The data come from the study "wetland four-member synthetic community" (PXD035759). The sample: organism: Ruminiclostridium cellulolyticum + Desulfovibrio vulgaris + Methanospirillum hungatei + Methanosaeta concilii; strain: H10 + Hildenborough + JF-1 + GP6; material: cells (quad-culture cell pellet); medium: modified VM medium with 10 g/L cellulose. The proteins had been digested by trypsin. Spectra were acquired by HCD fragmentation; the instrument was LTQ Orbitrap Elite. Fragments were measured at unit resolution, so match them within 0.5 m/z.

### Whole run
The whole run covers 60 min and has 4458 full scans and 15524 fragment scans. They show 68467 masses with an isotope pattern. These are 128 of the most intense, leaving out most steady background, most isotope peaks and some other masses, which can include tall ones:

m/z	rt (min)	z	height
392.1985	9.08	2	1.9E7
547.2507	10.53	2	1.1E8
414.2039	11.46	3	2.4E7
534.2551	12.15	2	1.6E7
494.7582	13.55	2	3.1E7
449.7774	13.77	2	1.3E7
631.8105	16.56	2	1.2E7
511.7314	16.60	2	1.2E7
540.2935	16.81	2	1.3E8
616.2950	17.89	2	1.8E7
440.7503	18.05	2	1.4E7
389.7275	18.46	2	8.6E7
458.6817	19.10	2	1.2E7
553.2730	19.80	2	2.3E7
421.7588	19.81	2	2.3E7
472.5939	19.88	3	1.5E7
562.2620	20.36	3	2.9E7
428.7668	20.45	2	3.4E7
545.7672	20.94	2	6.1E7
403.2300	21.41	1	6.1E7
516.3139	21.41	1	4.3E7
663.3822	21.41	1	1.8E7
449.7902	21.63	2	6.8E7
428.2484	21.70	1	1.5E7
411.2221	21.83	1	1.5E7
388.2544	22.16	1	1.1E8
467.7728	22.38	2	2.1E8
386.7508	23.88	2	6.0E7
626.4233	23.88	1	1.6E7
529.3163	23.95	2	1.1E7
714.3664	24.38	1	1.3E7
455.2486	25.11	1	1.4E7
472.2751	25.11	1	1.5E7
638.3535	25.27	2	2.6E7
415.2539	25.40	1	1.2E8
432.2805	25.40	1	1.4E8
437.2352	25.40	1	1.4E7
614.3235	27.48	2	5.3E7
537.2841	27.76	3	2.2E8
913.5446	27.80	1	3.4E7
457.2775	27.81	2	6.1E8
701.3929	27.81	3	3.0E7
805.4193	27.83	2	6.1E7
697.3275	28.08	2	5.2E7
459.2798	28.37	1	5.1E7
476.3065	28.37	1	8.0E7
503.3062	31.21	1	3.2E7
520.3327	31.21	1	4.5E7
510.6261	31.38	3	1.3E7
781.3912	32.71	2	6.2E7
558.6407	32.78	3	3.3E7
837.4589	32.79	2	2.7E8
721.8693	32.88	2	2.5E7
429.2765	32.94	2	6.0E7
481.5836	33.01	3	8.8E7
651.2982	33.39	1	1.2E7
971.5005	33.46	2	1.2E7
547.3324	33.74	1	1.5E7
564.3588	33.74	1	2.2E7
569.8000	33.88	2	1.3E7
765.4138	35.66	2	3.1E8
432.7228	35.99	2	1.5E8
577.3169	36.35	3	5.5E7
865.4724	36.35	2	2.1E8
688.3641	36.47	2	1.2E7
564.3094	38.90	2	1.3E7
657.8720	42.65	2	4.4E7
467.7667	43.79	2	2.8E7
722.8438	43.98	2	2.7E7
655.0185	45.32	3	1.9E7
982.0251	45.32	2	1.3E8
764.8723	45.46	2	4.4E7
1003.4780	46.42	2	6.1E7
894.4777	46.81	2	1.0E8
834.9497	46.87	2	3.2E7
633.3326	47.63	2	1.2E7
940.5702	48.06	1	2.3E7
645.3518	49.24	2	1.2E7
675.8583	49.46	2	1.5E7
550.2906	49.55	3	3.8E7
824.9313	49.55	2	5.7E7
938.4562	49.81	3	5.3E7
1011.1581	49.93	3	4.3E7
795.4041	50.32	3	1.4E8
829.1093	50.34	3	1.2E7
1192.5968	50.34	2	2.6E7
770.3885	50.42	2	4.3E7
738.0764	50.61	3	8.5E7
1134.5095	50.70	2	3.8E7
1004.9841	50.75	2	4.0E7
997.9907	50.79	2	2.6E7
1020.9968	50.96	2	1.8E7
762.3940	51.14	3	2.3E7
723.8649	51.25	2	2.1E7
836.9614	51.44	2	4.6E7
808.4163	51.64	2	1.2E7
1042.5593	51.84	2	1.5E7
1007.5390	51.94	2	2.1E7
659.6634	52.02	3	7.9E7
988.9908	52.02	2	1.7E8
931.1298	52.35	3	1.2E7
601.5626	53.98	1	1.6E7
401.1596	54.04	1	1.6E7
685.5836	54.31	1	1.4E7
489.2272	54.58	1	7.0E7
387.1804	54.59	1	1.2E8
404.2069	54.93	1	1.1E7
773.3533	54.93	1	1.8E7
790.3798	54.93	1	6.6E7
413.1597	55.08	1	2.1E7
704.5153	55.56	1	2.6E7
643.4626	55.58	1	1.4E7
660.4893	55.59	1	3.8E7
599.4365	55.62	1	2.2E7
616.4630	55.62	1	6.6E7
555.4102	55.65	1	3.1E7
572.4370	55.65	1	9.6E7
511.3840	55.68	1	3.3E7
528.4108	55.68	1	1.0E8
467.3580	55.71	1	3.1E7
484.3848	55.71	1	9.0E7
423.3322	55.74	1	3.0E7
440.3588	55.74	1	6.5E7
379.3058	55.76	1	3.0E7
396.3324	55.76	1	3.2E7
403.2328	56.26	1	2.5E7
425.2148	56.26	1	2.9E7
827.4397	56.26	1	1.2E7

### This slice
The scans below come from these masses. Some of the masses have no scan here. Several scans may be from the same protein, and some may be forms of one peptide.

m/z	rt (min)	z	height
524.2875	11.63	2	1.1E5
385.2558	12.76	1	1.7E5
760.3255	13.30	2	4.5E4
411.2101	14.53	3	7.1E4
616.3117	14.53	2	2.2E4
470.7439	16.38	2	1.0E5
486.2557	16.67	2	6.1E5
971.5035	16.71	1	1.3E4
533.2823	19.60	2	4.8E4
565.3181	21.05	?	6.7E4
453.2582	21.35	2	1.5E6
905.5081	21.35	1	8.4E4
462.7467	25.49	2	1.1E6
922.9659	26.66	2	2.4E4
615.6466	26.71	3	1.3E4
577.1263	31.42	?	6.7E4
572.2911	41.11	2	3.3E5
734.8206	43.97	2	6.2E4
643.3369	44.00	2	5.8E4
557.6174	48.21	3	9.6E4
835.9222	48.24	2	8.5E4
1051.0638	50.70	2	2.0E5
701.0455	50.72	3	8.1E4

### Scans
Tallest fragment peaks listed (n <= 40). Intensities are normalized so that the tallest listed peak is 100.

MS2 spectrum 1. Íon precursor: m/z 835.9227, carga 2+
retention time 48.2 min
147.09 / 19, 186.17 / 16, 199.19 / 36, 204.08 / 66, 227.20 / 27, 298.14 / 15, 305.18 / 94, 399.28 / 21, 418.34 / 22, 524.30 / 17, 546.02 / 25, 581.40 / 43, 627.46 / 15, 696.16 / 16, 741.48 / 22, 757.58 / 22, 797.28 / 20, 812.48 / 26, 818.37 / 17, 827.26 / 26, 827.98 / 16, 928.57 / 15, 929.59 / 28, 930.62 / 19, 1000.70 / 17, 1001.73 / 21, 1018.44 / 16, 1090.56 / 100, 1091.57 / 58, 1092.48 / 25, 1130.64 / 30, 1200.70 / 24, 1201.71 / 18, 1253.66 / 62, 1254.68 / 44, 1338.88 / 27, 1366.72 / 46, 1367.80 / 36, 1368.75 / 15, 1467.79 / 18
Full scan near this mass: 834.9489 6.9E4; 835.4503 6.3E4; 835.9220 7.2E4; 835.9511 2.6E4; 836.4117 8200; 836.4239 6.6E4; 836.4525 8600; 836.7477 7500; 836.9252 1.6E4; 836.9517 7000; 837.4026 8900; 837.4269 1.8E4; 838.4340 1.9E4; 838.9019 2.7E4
Assigned peaks:
mz,ion
1090.56,b9
305.18,y3
204.08,y2
1253.66,b10
1091.57,b9 M+1
1366.72,b11
1254.68,b10 M+1
581.40,y5
1367.80,b11 M+1
827.26,p-H2O 2+
812.48,b7
546.02,b9 2+
741.48,b6
418.34,y4
399.28,b3
147.09,y1
1467.79,b12
186.17,y2-H2O
627.46,b10 2+
Best match: LREVNEAYDYLTGK [0.99]

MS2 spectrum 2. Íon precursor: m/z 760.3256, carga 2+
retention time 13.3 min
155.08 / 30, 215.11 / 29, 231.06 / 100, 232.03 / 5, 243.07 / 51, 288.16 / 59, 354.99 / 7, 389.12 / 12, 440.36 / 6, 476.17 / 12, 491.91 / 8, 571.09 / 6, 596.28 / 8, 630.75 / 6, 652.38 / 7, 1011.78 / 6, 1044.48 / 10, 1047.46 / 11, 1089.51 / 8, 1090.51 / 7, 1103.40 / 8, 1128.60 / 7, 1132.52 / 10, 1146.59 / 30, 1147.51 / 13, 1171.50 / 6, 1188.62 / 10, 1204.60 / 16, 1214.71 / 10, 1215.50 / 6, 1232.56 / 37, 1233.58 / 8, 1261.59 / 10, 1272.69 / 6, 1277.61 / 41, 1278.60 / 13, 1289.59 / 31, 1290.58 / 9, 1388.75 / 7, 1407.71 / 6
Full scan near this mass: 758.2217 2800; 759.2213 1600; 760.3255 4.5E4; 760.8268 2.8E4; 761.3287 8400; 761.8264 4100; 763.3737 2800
Assigned peaks:
mz,ion
231.06,y2
288.16,y3
243.07,b2
1277.61,y12
1232.56,b11
1289.59,b12
1146.59,y11
215.11,a2
1204.60,a11
1278.60,y12 M+1
1147.51,y11 M+1
476.17,y5
389.12,y4
1261.59,a12
1214.71,b11-H2O
1044.48,b9
1290.58,b12 M+1
1233.58,b11 M+1
1089.51,y10
1388.75,y13-H2O
1128.60,y11-H2O
1090.51,y10 M+1
1272.69,b12-NH3
Best match: IEMGNDRNNSTGPD [0.99]

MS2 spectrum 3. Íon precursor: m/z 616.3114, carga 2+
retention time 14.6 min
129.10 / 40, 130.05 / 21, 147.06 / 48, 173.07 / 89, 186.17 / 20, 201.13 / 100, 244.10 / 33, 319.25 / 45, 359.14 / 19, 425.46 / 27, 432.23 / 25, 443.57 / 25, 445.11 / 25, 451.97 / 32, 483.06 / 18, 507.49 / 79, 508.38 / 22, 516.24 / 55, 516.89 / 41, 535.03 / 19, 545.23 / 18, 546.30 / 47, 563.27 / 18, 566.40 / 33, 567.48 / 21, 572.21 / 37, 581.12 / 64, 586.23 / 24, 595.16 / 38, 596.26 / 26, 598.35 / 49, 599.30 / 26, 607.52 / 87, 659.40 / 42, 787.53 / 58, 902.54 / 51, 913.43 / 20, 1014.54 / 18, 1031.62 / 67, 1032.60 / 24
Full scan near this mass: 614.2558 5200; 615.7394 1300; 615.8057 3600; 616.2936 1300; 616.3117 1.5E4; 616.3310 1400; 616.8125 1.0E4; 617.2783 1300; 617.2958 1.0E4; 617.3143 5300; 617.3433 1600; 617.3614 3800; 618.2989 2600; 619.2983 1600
Assigned peaks:
mz,ion
201.13,b2
173.07,a2
607.52,p-H2O 2+
1031.62,y9
581.12,y10 2+
787.53,y7
516.24,y9 2+
902.54,y8
147.06,y1
546.30,y5
319.25,y3
659.40,y6
129.10,y1-H2O
451.97,y8 2+
432.23,y4
445.11,b4
1032.60,y9 M+1
913.43,b8
1014.54,y9-NH3
Best match: AEEDKLNLGDK [0.99]

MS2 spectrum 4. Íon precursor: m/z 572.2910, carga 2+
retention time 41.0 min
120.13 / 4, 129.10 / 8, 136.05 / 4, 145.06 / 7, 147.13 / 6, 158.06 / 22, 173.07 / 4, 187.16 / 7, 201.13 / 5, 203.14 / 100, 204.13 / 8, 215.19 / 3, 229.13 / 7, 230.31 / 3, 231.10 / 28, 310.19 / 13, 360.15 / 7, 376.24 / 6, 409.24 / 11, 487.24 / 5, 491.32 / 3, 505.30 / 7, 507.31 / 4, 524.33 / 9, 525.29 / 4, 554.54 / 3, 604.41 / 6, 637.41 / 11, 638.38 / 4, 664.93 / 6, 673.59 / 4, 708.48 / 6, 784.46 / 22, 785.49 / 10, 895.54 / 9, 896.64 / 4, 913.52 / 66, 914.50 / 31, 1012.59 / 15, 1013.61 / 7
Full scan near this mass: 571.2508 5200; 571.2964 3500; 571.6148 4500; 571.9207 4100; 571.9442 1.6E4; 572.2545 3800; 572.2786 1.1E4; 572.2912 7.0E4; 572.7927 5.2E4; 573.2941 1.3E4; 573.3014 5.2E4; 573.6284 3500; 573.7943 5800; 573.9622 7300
Assigned peaks:
mz,ion
203.14,a2
913.52,y7
914.50,y7 M+1
231.10,b2
784.46,y6
1012.59,y8
310.19,y2
409.24,y3
637.41,y5
785.49,y6 M+1
524.33,y4
895.54,y7-H2O
129.10,y1-H2O
360.15,b3
1013.61,y8 M+1
147.13,y1
120.13,immonium F
638.38,y5 M+1
136.05,immonium Y
896.64,y7-H2O M+1
525.29,y4 M+1
Best match: MVEFIDVYK [0.99]

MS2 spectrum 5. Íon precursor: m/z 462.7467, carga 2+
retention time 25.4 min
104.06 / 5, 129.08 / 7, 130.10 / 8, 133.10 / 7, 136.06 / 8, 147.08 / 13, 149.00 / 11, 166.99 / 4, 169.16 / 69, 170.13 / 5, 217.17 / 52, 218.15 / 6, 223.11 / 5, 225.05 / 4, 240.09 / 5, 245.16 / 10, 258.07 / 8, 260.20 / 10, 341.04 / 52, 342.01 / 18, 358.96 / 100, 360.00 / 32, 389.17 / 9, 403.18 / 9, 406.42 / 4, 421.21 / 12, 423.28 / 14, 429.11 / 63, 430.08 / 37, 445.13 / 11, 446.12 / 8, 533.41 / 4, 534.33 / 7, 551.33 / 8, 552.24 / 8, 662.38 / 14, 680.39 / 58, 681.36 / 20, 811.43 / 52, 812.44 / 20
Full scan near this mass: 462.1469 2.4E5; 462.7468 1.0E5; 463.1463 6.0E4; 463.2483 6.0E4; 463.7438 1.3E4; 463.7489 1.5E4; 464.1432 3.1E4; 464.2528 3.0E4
Assigned peaks:
mz,ion
680.39,y5
217.17,a2
811.43,y6
341.04,y5 2+
681.36,y5 M+1
812.44,y6 M+1
662.38,y5-H2O
423.28,y3
147.08,y1
260.20,y2
245.16,b2
551.33,y4
136.06,immonium Y
130.10,y1-NH3
534.33,y4-NH3
129.08,y1-H2O
104.06,immonium M
533.41,y4-H2O
Best match: LMEQYLK [0.99]

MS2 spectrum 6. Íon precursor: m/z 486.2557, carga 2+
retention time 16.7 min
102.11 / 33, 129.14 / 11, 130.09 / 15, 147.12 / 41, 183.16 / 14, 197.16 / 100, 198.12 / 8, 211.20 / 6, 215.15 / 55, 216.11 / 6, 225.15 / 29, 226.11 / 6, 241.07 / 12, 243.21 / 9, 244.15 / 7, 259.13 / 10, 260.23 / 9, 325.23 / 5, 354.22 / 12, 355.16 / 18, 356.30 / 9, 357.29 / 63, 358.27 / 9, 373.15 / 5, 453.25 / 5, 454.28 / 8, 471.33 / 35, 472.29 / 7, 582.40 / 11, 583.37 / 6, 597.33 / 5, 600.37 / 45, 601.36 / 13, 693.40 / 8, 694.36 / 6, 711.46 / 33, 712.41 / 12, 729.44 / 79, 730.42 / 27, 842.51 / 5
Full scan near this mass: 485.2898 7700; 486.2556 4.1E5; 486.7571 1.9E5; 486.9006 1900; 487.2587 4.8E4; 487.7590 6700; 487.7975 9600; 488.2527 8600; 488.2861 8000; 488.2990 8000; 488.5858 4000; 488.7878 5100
Assigned peaks:
mz,ion
729.44,y6
357.29,y3
215.15,a2
600.37,y5
147.12,y1
471.33,y4
102.11,a1
225.15,b2-H2O
730.42,y6 M+1
355.16,b3-NH3
130.09,y1-NH3
601.36,y5 M+1
354.22,b3-H2O
582.40,y5-H2O
129.14,y1-H2O
260.23,y2
243.21,b2
358.27,y3 M+1
454.28,y4-NH3
472.29,y4 M+1
597.33,b5-H2O
453.25,y4-H2O
842.51,y7
Best match: ELEENPIK [0.99]

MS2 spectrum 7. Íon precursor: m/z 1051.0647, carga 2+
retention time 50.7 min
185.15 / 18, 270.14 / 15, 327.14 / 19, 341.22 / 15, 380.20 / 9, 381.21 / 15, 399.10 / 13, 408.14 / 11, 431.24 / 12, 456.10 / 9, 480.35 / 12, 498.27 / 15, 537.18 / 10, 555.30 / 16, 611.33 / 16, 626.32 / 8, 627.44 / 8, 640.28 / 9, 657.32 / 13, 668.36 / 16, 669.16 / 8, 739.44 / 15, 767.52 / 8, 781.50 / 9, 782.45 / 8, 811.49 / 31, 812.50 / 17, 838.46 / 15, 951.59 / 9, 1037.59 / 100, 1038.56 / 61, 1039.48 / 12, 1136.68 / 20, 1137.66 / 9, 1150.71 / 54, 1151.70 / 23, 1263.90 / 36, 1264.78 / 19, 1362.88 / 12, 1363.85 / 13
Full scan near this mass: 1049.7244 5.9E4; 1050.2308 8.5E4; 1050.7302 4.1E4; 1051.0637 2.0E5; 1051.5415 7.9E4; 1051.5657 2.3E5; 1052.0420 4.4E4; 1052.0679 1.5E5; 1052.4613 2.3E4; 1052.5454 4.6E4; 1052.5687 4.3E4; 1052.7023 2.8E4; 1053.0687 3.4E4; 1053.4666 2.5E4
Assigned peaks:
mz,ion
1037.59,y9
1038.56,y9 M+1
1150.71,y10
1263.90,y11
811.49,y7
1151.70,y10 M+1
1264.78,y11 M+1
185.15,b2
812.50,y7 M+1
381.21,y3
341.22,b4
739.44,b8
838.46,b9
1363.85,y12 M+1
480.35,y4
1362.88,y12
951.59,b10
627.44,y5
Best match: ALVGPGDEVIIPEPSFVAYK [0.99]

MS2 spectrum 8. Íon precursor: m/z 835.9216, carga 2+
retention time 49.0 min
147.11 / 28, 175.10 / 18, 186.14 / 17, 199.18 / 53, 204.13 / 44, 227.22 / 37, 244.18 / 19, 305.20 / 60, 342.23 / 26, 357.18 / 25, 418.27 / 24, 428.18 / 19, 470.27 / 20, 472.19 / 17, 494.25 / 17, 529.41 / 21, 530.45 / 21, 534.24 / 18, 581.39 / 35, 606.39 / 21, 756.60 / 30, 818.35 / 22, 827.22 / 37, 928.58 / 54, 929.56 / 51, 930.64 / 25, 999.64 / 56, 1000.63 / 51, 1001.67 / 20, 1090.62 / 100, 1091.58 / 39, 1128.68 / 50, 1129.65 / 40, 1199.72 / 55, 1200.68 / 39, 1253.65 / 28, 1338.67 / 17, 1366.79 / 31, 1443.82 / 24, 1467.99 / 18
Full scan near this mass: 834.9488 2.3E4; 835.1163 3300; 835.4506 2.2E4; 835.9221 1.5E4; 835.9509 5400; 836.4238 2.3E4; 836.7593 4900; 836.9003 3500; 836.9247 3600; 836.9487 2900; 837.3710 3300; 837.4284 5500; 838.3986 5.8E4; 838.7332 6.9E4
The same precursor as scan 1. Shared peaks include that scan's b10, b11, b12, y1, y2, y3, y4 and y5.
Assigned peaks:
mz,ion
1090.62,b9
305.20,y3
204.13,y2
1091.58,b9 M+1
827.22,p-H2O 2+
581.39,y5
1366.79,b11
147.11,y1
1253.65,b10
418.27,y4
470.27,a4
1467.99,b12
1338.67,a11
186.14,y2-H2O
Best match: LREVNEAYDYLTGK [0.99]

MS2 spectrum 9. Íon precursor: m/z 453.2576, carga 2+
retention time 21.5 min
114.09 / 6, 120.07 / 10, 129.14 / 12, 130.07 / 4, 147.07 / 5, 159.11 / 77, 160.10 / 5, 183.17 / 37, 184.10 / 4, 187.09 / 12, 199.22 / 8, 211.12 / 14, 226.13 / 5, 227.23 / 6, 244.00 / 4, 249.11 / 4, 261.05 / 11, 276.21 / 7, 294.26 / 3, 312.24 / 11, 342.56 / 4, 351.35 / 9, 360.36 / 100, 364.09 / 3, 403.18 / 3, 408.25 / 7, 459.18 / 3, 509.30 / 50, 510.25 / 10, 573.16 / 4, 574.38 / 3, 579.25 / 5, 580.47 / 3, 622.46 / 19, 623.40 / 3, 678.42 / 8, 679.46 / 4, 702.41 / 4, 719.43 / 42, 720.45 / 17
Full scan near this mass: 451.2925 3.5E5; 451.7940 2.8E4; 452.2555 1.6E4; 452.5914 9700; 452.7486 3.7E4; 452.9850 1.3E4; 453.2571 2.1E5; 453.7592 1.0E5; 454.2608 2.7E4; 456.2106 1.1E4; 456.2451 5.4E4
Assigned peaks:
mz,ion
360.36,y6 2+
159.11,a2
509.30,y4
719.43,y6
622.46,y5
720.45,y6 M+1
129.14,y1-H2O
187.09,b2
261.05,y2
120.07,immonium F
510.25,y4 M+1
351.35,y6-H2O 2+
408.25,y3
147.07,y1
702.41,y6-NH3
623.40,y5 M+1
Best match: SVPITFNK [0.98]

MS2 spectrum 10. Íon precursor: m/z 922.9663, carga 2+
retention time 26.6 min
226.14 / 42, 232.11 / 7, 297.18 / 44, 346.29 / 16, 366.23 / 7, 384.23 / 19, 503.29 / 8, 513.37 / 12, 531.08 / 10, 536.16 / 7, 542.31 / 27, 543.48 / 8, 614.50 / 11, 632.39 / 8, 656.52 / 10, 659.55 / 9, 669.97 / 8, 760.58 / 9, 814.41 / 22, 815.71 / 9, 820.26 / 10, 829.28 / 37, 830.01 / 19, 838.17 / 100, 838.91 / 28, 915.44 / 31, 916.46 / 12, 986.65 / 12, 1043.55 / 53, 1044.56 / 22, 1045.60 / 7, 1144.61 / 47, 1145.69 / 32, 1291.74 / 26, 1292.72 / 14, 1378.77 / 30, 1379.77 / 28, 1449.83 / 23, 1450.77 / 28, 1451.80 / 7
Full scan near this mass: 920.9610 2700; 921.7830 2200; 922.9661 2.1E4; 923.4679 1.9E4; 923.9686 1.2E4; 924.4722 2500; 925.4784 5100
Assigned peaks:
mz,ion
838.17,y17 2+
1043.55,y11
1144.61,y12
1145.69,y12 M+1
915.44,y9
1378.77,y14
1379.77,y14 M+1
542.31,y5
1291.74,y13
1449.83,y15
814.41,y8
1044.56,y11 M+1
346.29,y3
1292.72,y13 M+1
916.46,y9 M+1
986.65,y10
513.37,y11-H2O 2+
656.52,y6
543.48,y5 M+1
536.16,b6-H2O
232.11,y2
Best match: AVPQASFTGATGTNPVNGR [0.99]

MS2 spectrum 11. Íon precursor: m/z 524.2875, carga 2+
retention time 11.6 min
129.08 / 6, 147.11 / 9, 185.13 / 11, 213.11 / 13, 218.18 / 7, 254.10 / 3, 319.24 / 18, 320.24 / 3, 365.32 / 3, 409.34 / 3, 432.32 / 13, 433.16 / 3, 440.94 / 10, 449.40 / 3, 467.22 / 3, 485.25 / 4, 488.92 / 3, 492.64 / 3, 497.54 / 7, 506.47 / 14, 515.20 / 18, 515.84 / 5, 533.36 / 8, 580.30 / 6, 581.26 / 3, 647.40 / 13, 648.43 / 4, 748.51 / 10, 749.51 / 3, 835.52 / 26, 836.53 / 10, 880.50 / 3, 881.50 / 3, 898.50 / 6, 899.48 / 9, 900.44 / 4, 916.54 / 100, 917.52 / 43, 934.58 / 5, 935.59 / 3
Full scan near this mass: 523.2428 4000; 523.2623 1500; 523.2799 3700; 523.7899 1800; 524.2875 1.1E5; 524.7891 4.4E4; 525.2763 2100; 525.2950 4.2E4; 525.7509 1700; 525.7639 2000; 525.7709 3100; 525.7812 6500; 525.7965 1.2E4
Assigned peaks:
mz,ion
916.54,y10-H2O
917.52,y10-H2O M+1
319.24,y3
515.20,p-H2O 2+
147.11,y1
218.18,y2
129.08,y1-H2O
934.58,y10
935.59,y10 M+1
Best match: LTVATDAGTAK [0.15]; LVTATDAGTAK [0.10]

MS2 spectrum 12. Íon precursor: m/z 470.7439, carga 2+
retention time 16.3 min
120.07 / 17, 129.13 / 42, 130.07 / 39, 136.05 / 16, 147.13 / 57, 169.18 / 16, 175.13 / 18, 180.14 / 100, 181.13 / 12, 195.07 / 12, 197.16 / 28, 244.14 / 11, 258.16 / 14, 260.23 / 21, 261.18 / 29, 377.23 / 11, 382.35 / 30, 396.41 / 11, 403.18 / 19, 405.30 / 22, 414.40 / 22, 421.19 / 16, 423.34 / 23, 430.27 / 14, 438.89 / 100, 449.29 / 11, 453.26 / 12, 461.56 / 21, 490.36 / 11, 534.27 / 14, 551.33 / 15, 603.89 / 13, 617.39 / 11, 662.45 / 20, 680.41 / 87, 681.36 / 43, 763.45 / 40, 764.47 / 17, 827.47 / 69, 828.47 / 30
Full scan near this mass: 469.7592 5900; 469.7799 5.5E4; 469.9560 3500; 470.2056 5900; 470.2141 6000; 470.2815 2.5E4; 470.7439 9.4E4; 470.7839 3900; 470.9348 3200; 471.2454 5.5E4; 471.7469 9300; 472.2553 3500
Relative to scan 5, this peptide measures about 15.99 Da heavier. Shared peaks include scan 5's y1, y2, y3, y4 and y5. Shifted by that mass: scan 5's b2 to 261.18, y6 to 827.47.
Assigned peaks:
mz,ion
680.41,y5
827.47,y6
147.13,y1
129.13,y1-H2O
828.47,y6 M+1
261.18,b2
423.34,y3
405.30,y3-H2O
414.40,y6 2+
260.23,y2
136.05,immonium Y
551.33,y4
Best match: LM[Oxidation]EQYLK [0.99]

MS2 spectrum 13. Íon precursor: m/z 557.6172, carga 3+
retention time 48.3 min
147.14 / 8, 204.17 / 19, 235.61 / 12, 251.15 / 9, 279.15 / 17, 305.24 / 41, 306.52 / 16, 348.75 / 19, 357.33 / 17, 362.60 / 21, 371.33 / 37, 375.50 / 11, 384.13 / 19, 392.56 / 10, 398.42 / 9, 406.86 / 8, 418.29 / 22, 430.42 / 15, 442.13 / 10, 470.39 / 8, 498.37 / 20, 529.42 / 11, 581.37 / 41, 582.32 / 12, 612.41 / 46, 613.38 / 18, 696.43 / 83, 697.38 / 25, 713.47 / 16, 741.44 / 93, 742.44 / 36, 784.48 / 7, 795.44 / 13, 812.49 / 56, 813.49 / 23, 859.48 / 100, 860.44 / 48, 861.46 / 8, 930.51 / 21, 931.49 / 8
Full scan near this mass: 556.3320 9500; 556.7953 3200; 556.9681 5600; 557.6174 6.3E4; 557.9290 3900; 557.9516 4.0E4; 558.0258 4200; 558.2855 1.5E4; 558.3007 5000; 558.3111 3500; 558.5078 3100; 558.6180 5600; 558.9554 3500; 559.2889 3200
The same neutral mass as scan 1, in a different charge state and at about the same time. The peaks in common include that scan's b6, b7, y1, y2, y3, y4 and y5.
Assigned peaks:
mz,ion
859.48,y7
741.44,b6
696.43,y6
812.49,b7
860.44,y7 M+1
612.41,b5
305.24,y3
581.37,y5
371.33,a3
742.44,b6 M+1
697.38,y6 M+1
813.49,b7 M+1
418.29,y4
930.51,y8
498.37,b4
204.17,y2
348.75,y6 2+
613.38,b5 M+1
713.47,a6
430.42,y7 2+
795.44,b7-NH3
582.32,y5 M+1
931.49,y8 M+1
406.86,b7 2+
470.39,a4
147.14,y1
784.48,a7
Best match: LREVNEAYDYLTGK [0.99]

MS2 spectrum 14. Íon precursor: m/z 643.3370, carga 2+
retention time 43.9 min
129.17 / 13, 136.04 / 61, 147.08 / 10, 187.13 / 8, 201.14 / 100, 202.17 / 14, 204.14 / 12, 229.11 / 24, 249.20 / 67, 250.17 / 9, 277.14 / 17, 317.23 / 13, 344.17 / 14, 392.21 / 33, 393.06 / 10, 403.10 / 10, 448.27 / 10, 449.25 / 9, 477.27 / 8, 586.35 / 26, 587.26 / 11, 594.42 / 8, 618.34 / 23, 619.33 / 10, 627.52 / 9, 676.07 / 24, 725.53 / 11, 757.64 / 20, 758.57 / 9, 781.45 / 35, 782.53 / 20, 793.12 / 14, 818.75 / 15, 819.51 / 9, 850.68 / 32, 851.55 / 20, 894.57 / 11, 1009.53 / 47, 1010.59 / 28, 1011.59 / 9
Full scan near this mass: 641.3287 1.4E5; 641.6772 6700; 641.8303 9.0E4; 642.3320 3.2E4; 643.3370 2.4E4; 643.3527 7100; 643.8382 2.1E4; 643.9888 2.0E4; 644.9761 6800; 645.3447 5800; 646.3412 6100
Assigned peaks:
mz,ion
249.20,a2
1009.53,y9
781.45,y7
392.21,b3
1010.59,y9 M+1
618.34,y6
782.53,y7 M+1
277.14,b2
129.17,y1-H2O
894.57,y8
393.06,b3 M+1
619.33,y6 M+1
448.27,y4
147.08,y1
477.27,a4
Best match: YLDIYGIDVSK [0.99]

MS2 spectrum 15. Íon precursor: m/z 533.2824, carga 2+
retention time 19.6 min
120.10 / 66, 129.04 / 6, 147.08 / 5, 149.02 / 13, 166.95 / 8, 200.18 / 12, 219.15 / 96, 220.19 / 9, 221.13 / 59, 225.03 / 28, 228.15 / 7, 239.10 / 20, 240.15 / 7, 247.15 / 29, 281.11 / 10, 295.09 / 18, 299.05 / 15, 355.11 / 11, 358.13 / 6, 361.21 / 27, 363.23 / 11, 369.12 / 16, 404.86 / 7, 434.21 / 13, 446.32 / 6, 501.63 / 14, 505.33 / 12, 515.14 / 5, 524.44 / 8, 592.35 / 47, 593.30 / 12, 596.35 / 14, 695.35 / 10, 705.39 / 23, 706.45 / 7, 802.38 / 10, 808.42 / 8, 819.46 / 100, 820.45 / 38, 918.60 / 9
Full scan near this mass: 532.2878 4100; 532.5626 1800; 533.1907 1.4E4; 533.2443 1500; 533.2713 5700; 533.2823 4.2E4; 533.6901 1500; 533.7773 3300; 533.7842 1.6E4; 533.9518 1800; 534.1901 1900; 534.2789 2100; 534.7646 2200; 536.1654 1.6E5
Assigned peaks:
mz,ion
819.46,y8
219.15,a2
592.35,y6
820.45,y8 M+1
247.15,b2
361.21,b3
705.39,y7
434.21,y4
505.33,y5
593.30,y6 M+1
363.23,y3
802.38,y8-NH3
918.60,y9
524.44,p-H2O 2+
706.45,y7 M+1
446.32,a4
129.04,y1-H2O
147.08,y1
Best match: FVNISAASEK [0.99]

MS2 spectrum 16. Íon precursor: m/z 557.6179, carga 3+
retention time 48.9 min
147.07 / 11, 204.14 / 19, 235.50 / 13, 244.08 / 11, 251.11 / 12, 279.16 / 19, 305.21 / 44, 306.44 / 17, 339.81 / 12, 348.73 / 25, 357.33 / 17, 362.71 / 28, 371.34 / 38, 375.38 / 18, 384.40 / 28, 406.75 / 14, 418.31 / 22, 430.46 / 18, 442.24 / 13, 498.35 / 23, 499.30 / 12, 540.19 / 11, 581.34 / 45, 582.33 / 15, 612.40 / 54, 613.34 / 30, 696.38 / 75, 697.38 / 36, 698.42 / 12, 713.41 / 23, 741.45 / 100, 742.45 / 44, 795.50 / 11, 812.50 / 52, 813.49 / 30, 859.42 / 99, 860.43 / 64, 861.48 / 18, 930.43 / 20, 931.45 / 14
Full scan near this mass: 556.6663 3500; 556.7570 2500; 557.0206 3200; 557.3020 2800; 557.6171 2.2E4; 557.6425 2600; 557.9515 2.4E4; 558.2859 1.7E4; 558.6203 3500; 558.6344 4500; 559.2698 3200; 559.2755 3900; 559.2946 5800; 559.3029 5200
The same neutral mass as scan 1, in a different charge state. Recurring here: that scan's b6, b7, y1, y2, y3, y4 and y5.
Assigned peaks:
mz,ion
741.45,b6
859.42,y7
696.38,y6
860.43,y7 M+1
612.40,b5
812.50,b7
581.34,y5
305.21,y3
742.45,b6 M+1
371.34,a3 or b6 2+
697.38,y6 M+1
813.49,b7 M+1
348.73,y6 2+
498.35,b4
713.41,a6
418.31,y4
930.43,y8
204.14,y2
430.46,y7 2+
582.33,y5 M+1
931.45,y8 M+1
406.75,b7 2+
147.07,y1
Best match: LREVNEAYDYLTGK [0.99]

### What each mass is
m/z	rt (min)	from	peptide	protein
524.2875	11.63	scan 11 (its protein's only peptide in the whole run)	LTVATDAGTAK (only a guess)	Penicillin-binding protein (Q72DZ3), if the peptide is right (rests on one peptide)
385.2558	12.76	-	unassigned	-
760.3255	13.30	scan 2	IEMGNDRNNSTGPD	gal59A
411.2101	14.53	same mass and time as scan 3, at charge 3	AEEDKLNLGDK	Putative hemin transport system permease protein HrtB (B8I8J6)
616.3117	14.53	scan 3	AEEDKLNLGDK	Putative hemin transport system permease protein HrtB (B8I8J6)
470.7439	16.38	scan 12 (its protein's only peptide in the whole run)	LM[Oxidation]EQYLK	tmk (rests on one peptide)
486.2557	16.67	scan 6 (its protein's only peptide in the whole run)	ELEENPIK	Glycoside hydrolase family 3 domain protein (B8HZZ6) (rests on one peptide)
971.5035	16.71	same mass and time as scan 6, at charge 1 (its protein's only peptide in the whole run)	ELEENPIK	Glycoside hydrolase family 3 domain protein (B8HZZ6) (rests on one peptide)
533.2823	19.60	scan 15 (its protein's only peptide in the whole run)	FVNISAASEK	NLP/P60 protein (B8I7W8) (rests on one peptide)
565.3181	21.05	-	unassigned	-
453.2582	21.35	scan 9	SVPITFNK	GerMN domain-containing protein (B8I1A7)
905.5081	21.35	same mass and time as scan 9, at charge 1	SVPITFNK	GerMN domain-containing protein (B8I1A7)
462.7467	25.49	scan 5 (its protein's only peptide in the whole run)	LMEQYLK	tmk (rests on one peptide)
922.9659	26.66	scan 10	AVPQASFTGATGTNPVNGR	gal59A
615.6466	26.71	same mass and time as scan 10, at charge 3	AVPQASFTGATGTNPVNGR	gal59A
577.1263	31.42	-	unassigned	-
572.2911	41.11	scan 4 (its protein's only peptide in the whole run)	MVEFIDVYK	ftsE (rests on one peptide)
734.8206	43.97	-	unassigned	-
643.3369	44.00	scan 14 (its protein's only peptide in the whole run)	YLDIYGIDVSK	Methyltransferase type 11 (B8I6V1) (rests on one peptide)
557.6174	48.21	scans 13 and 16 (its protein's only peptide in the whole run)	LREVNEAYDYLTGK	Heat shock protein DnaJ domain protein (B8I1Z3) (rests on one peptide)
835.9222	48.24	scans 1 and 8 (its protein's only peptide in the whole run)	LREVNEAYDYLTGK	Heat shock protein DnaJ domain protein (B8I1Z3) (rests on one peptide)
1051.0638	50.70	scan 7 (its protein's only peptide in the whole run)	ALVGPGDEVIIPEPSFVAYK	Aminotransferase (B8I4P6) (rests on one peptide)
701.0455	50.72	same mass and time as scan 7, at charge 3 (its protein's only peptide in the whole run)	ALVGPGDEVIIPEPSFVAYK	Aminotransferase (B8I4P6) (rests on one peptide)

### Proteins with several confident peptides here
- Scans 2 and 10: 2 peptides of Galactosylceramidase (gal59A, Q0PRN1). These scans cover residues 97-110 and 396-414 of its 1122 residues.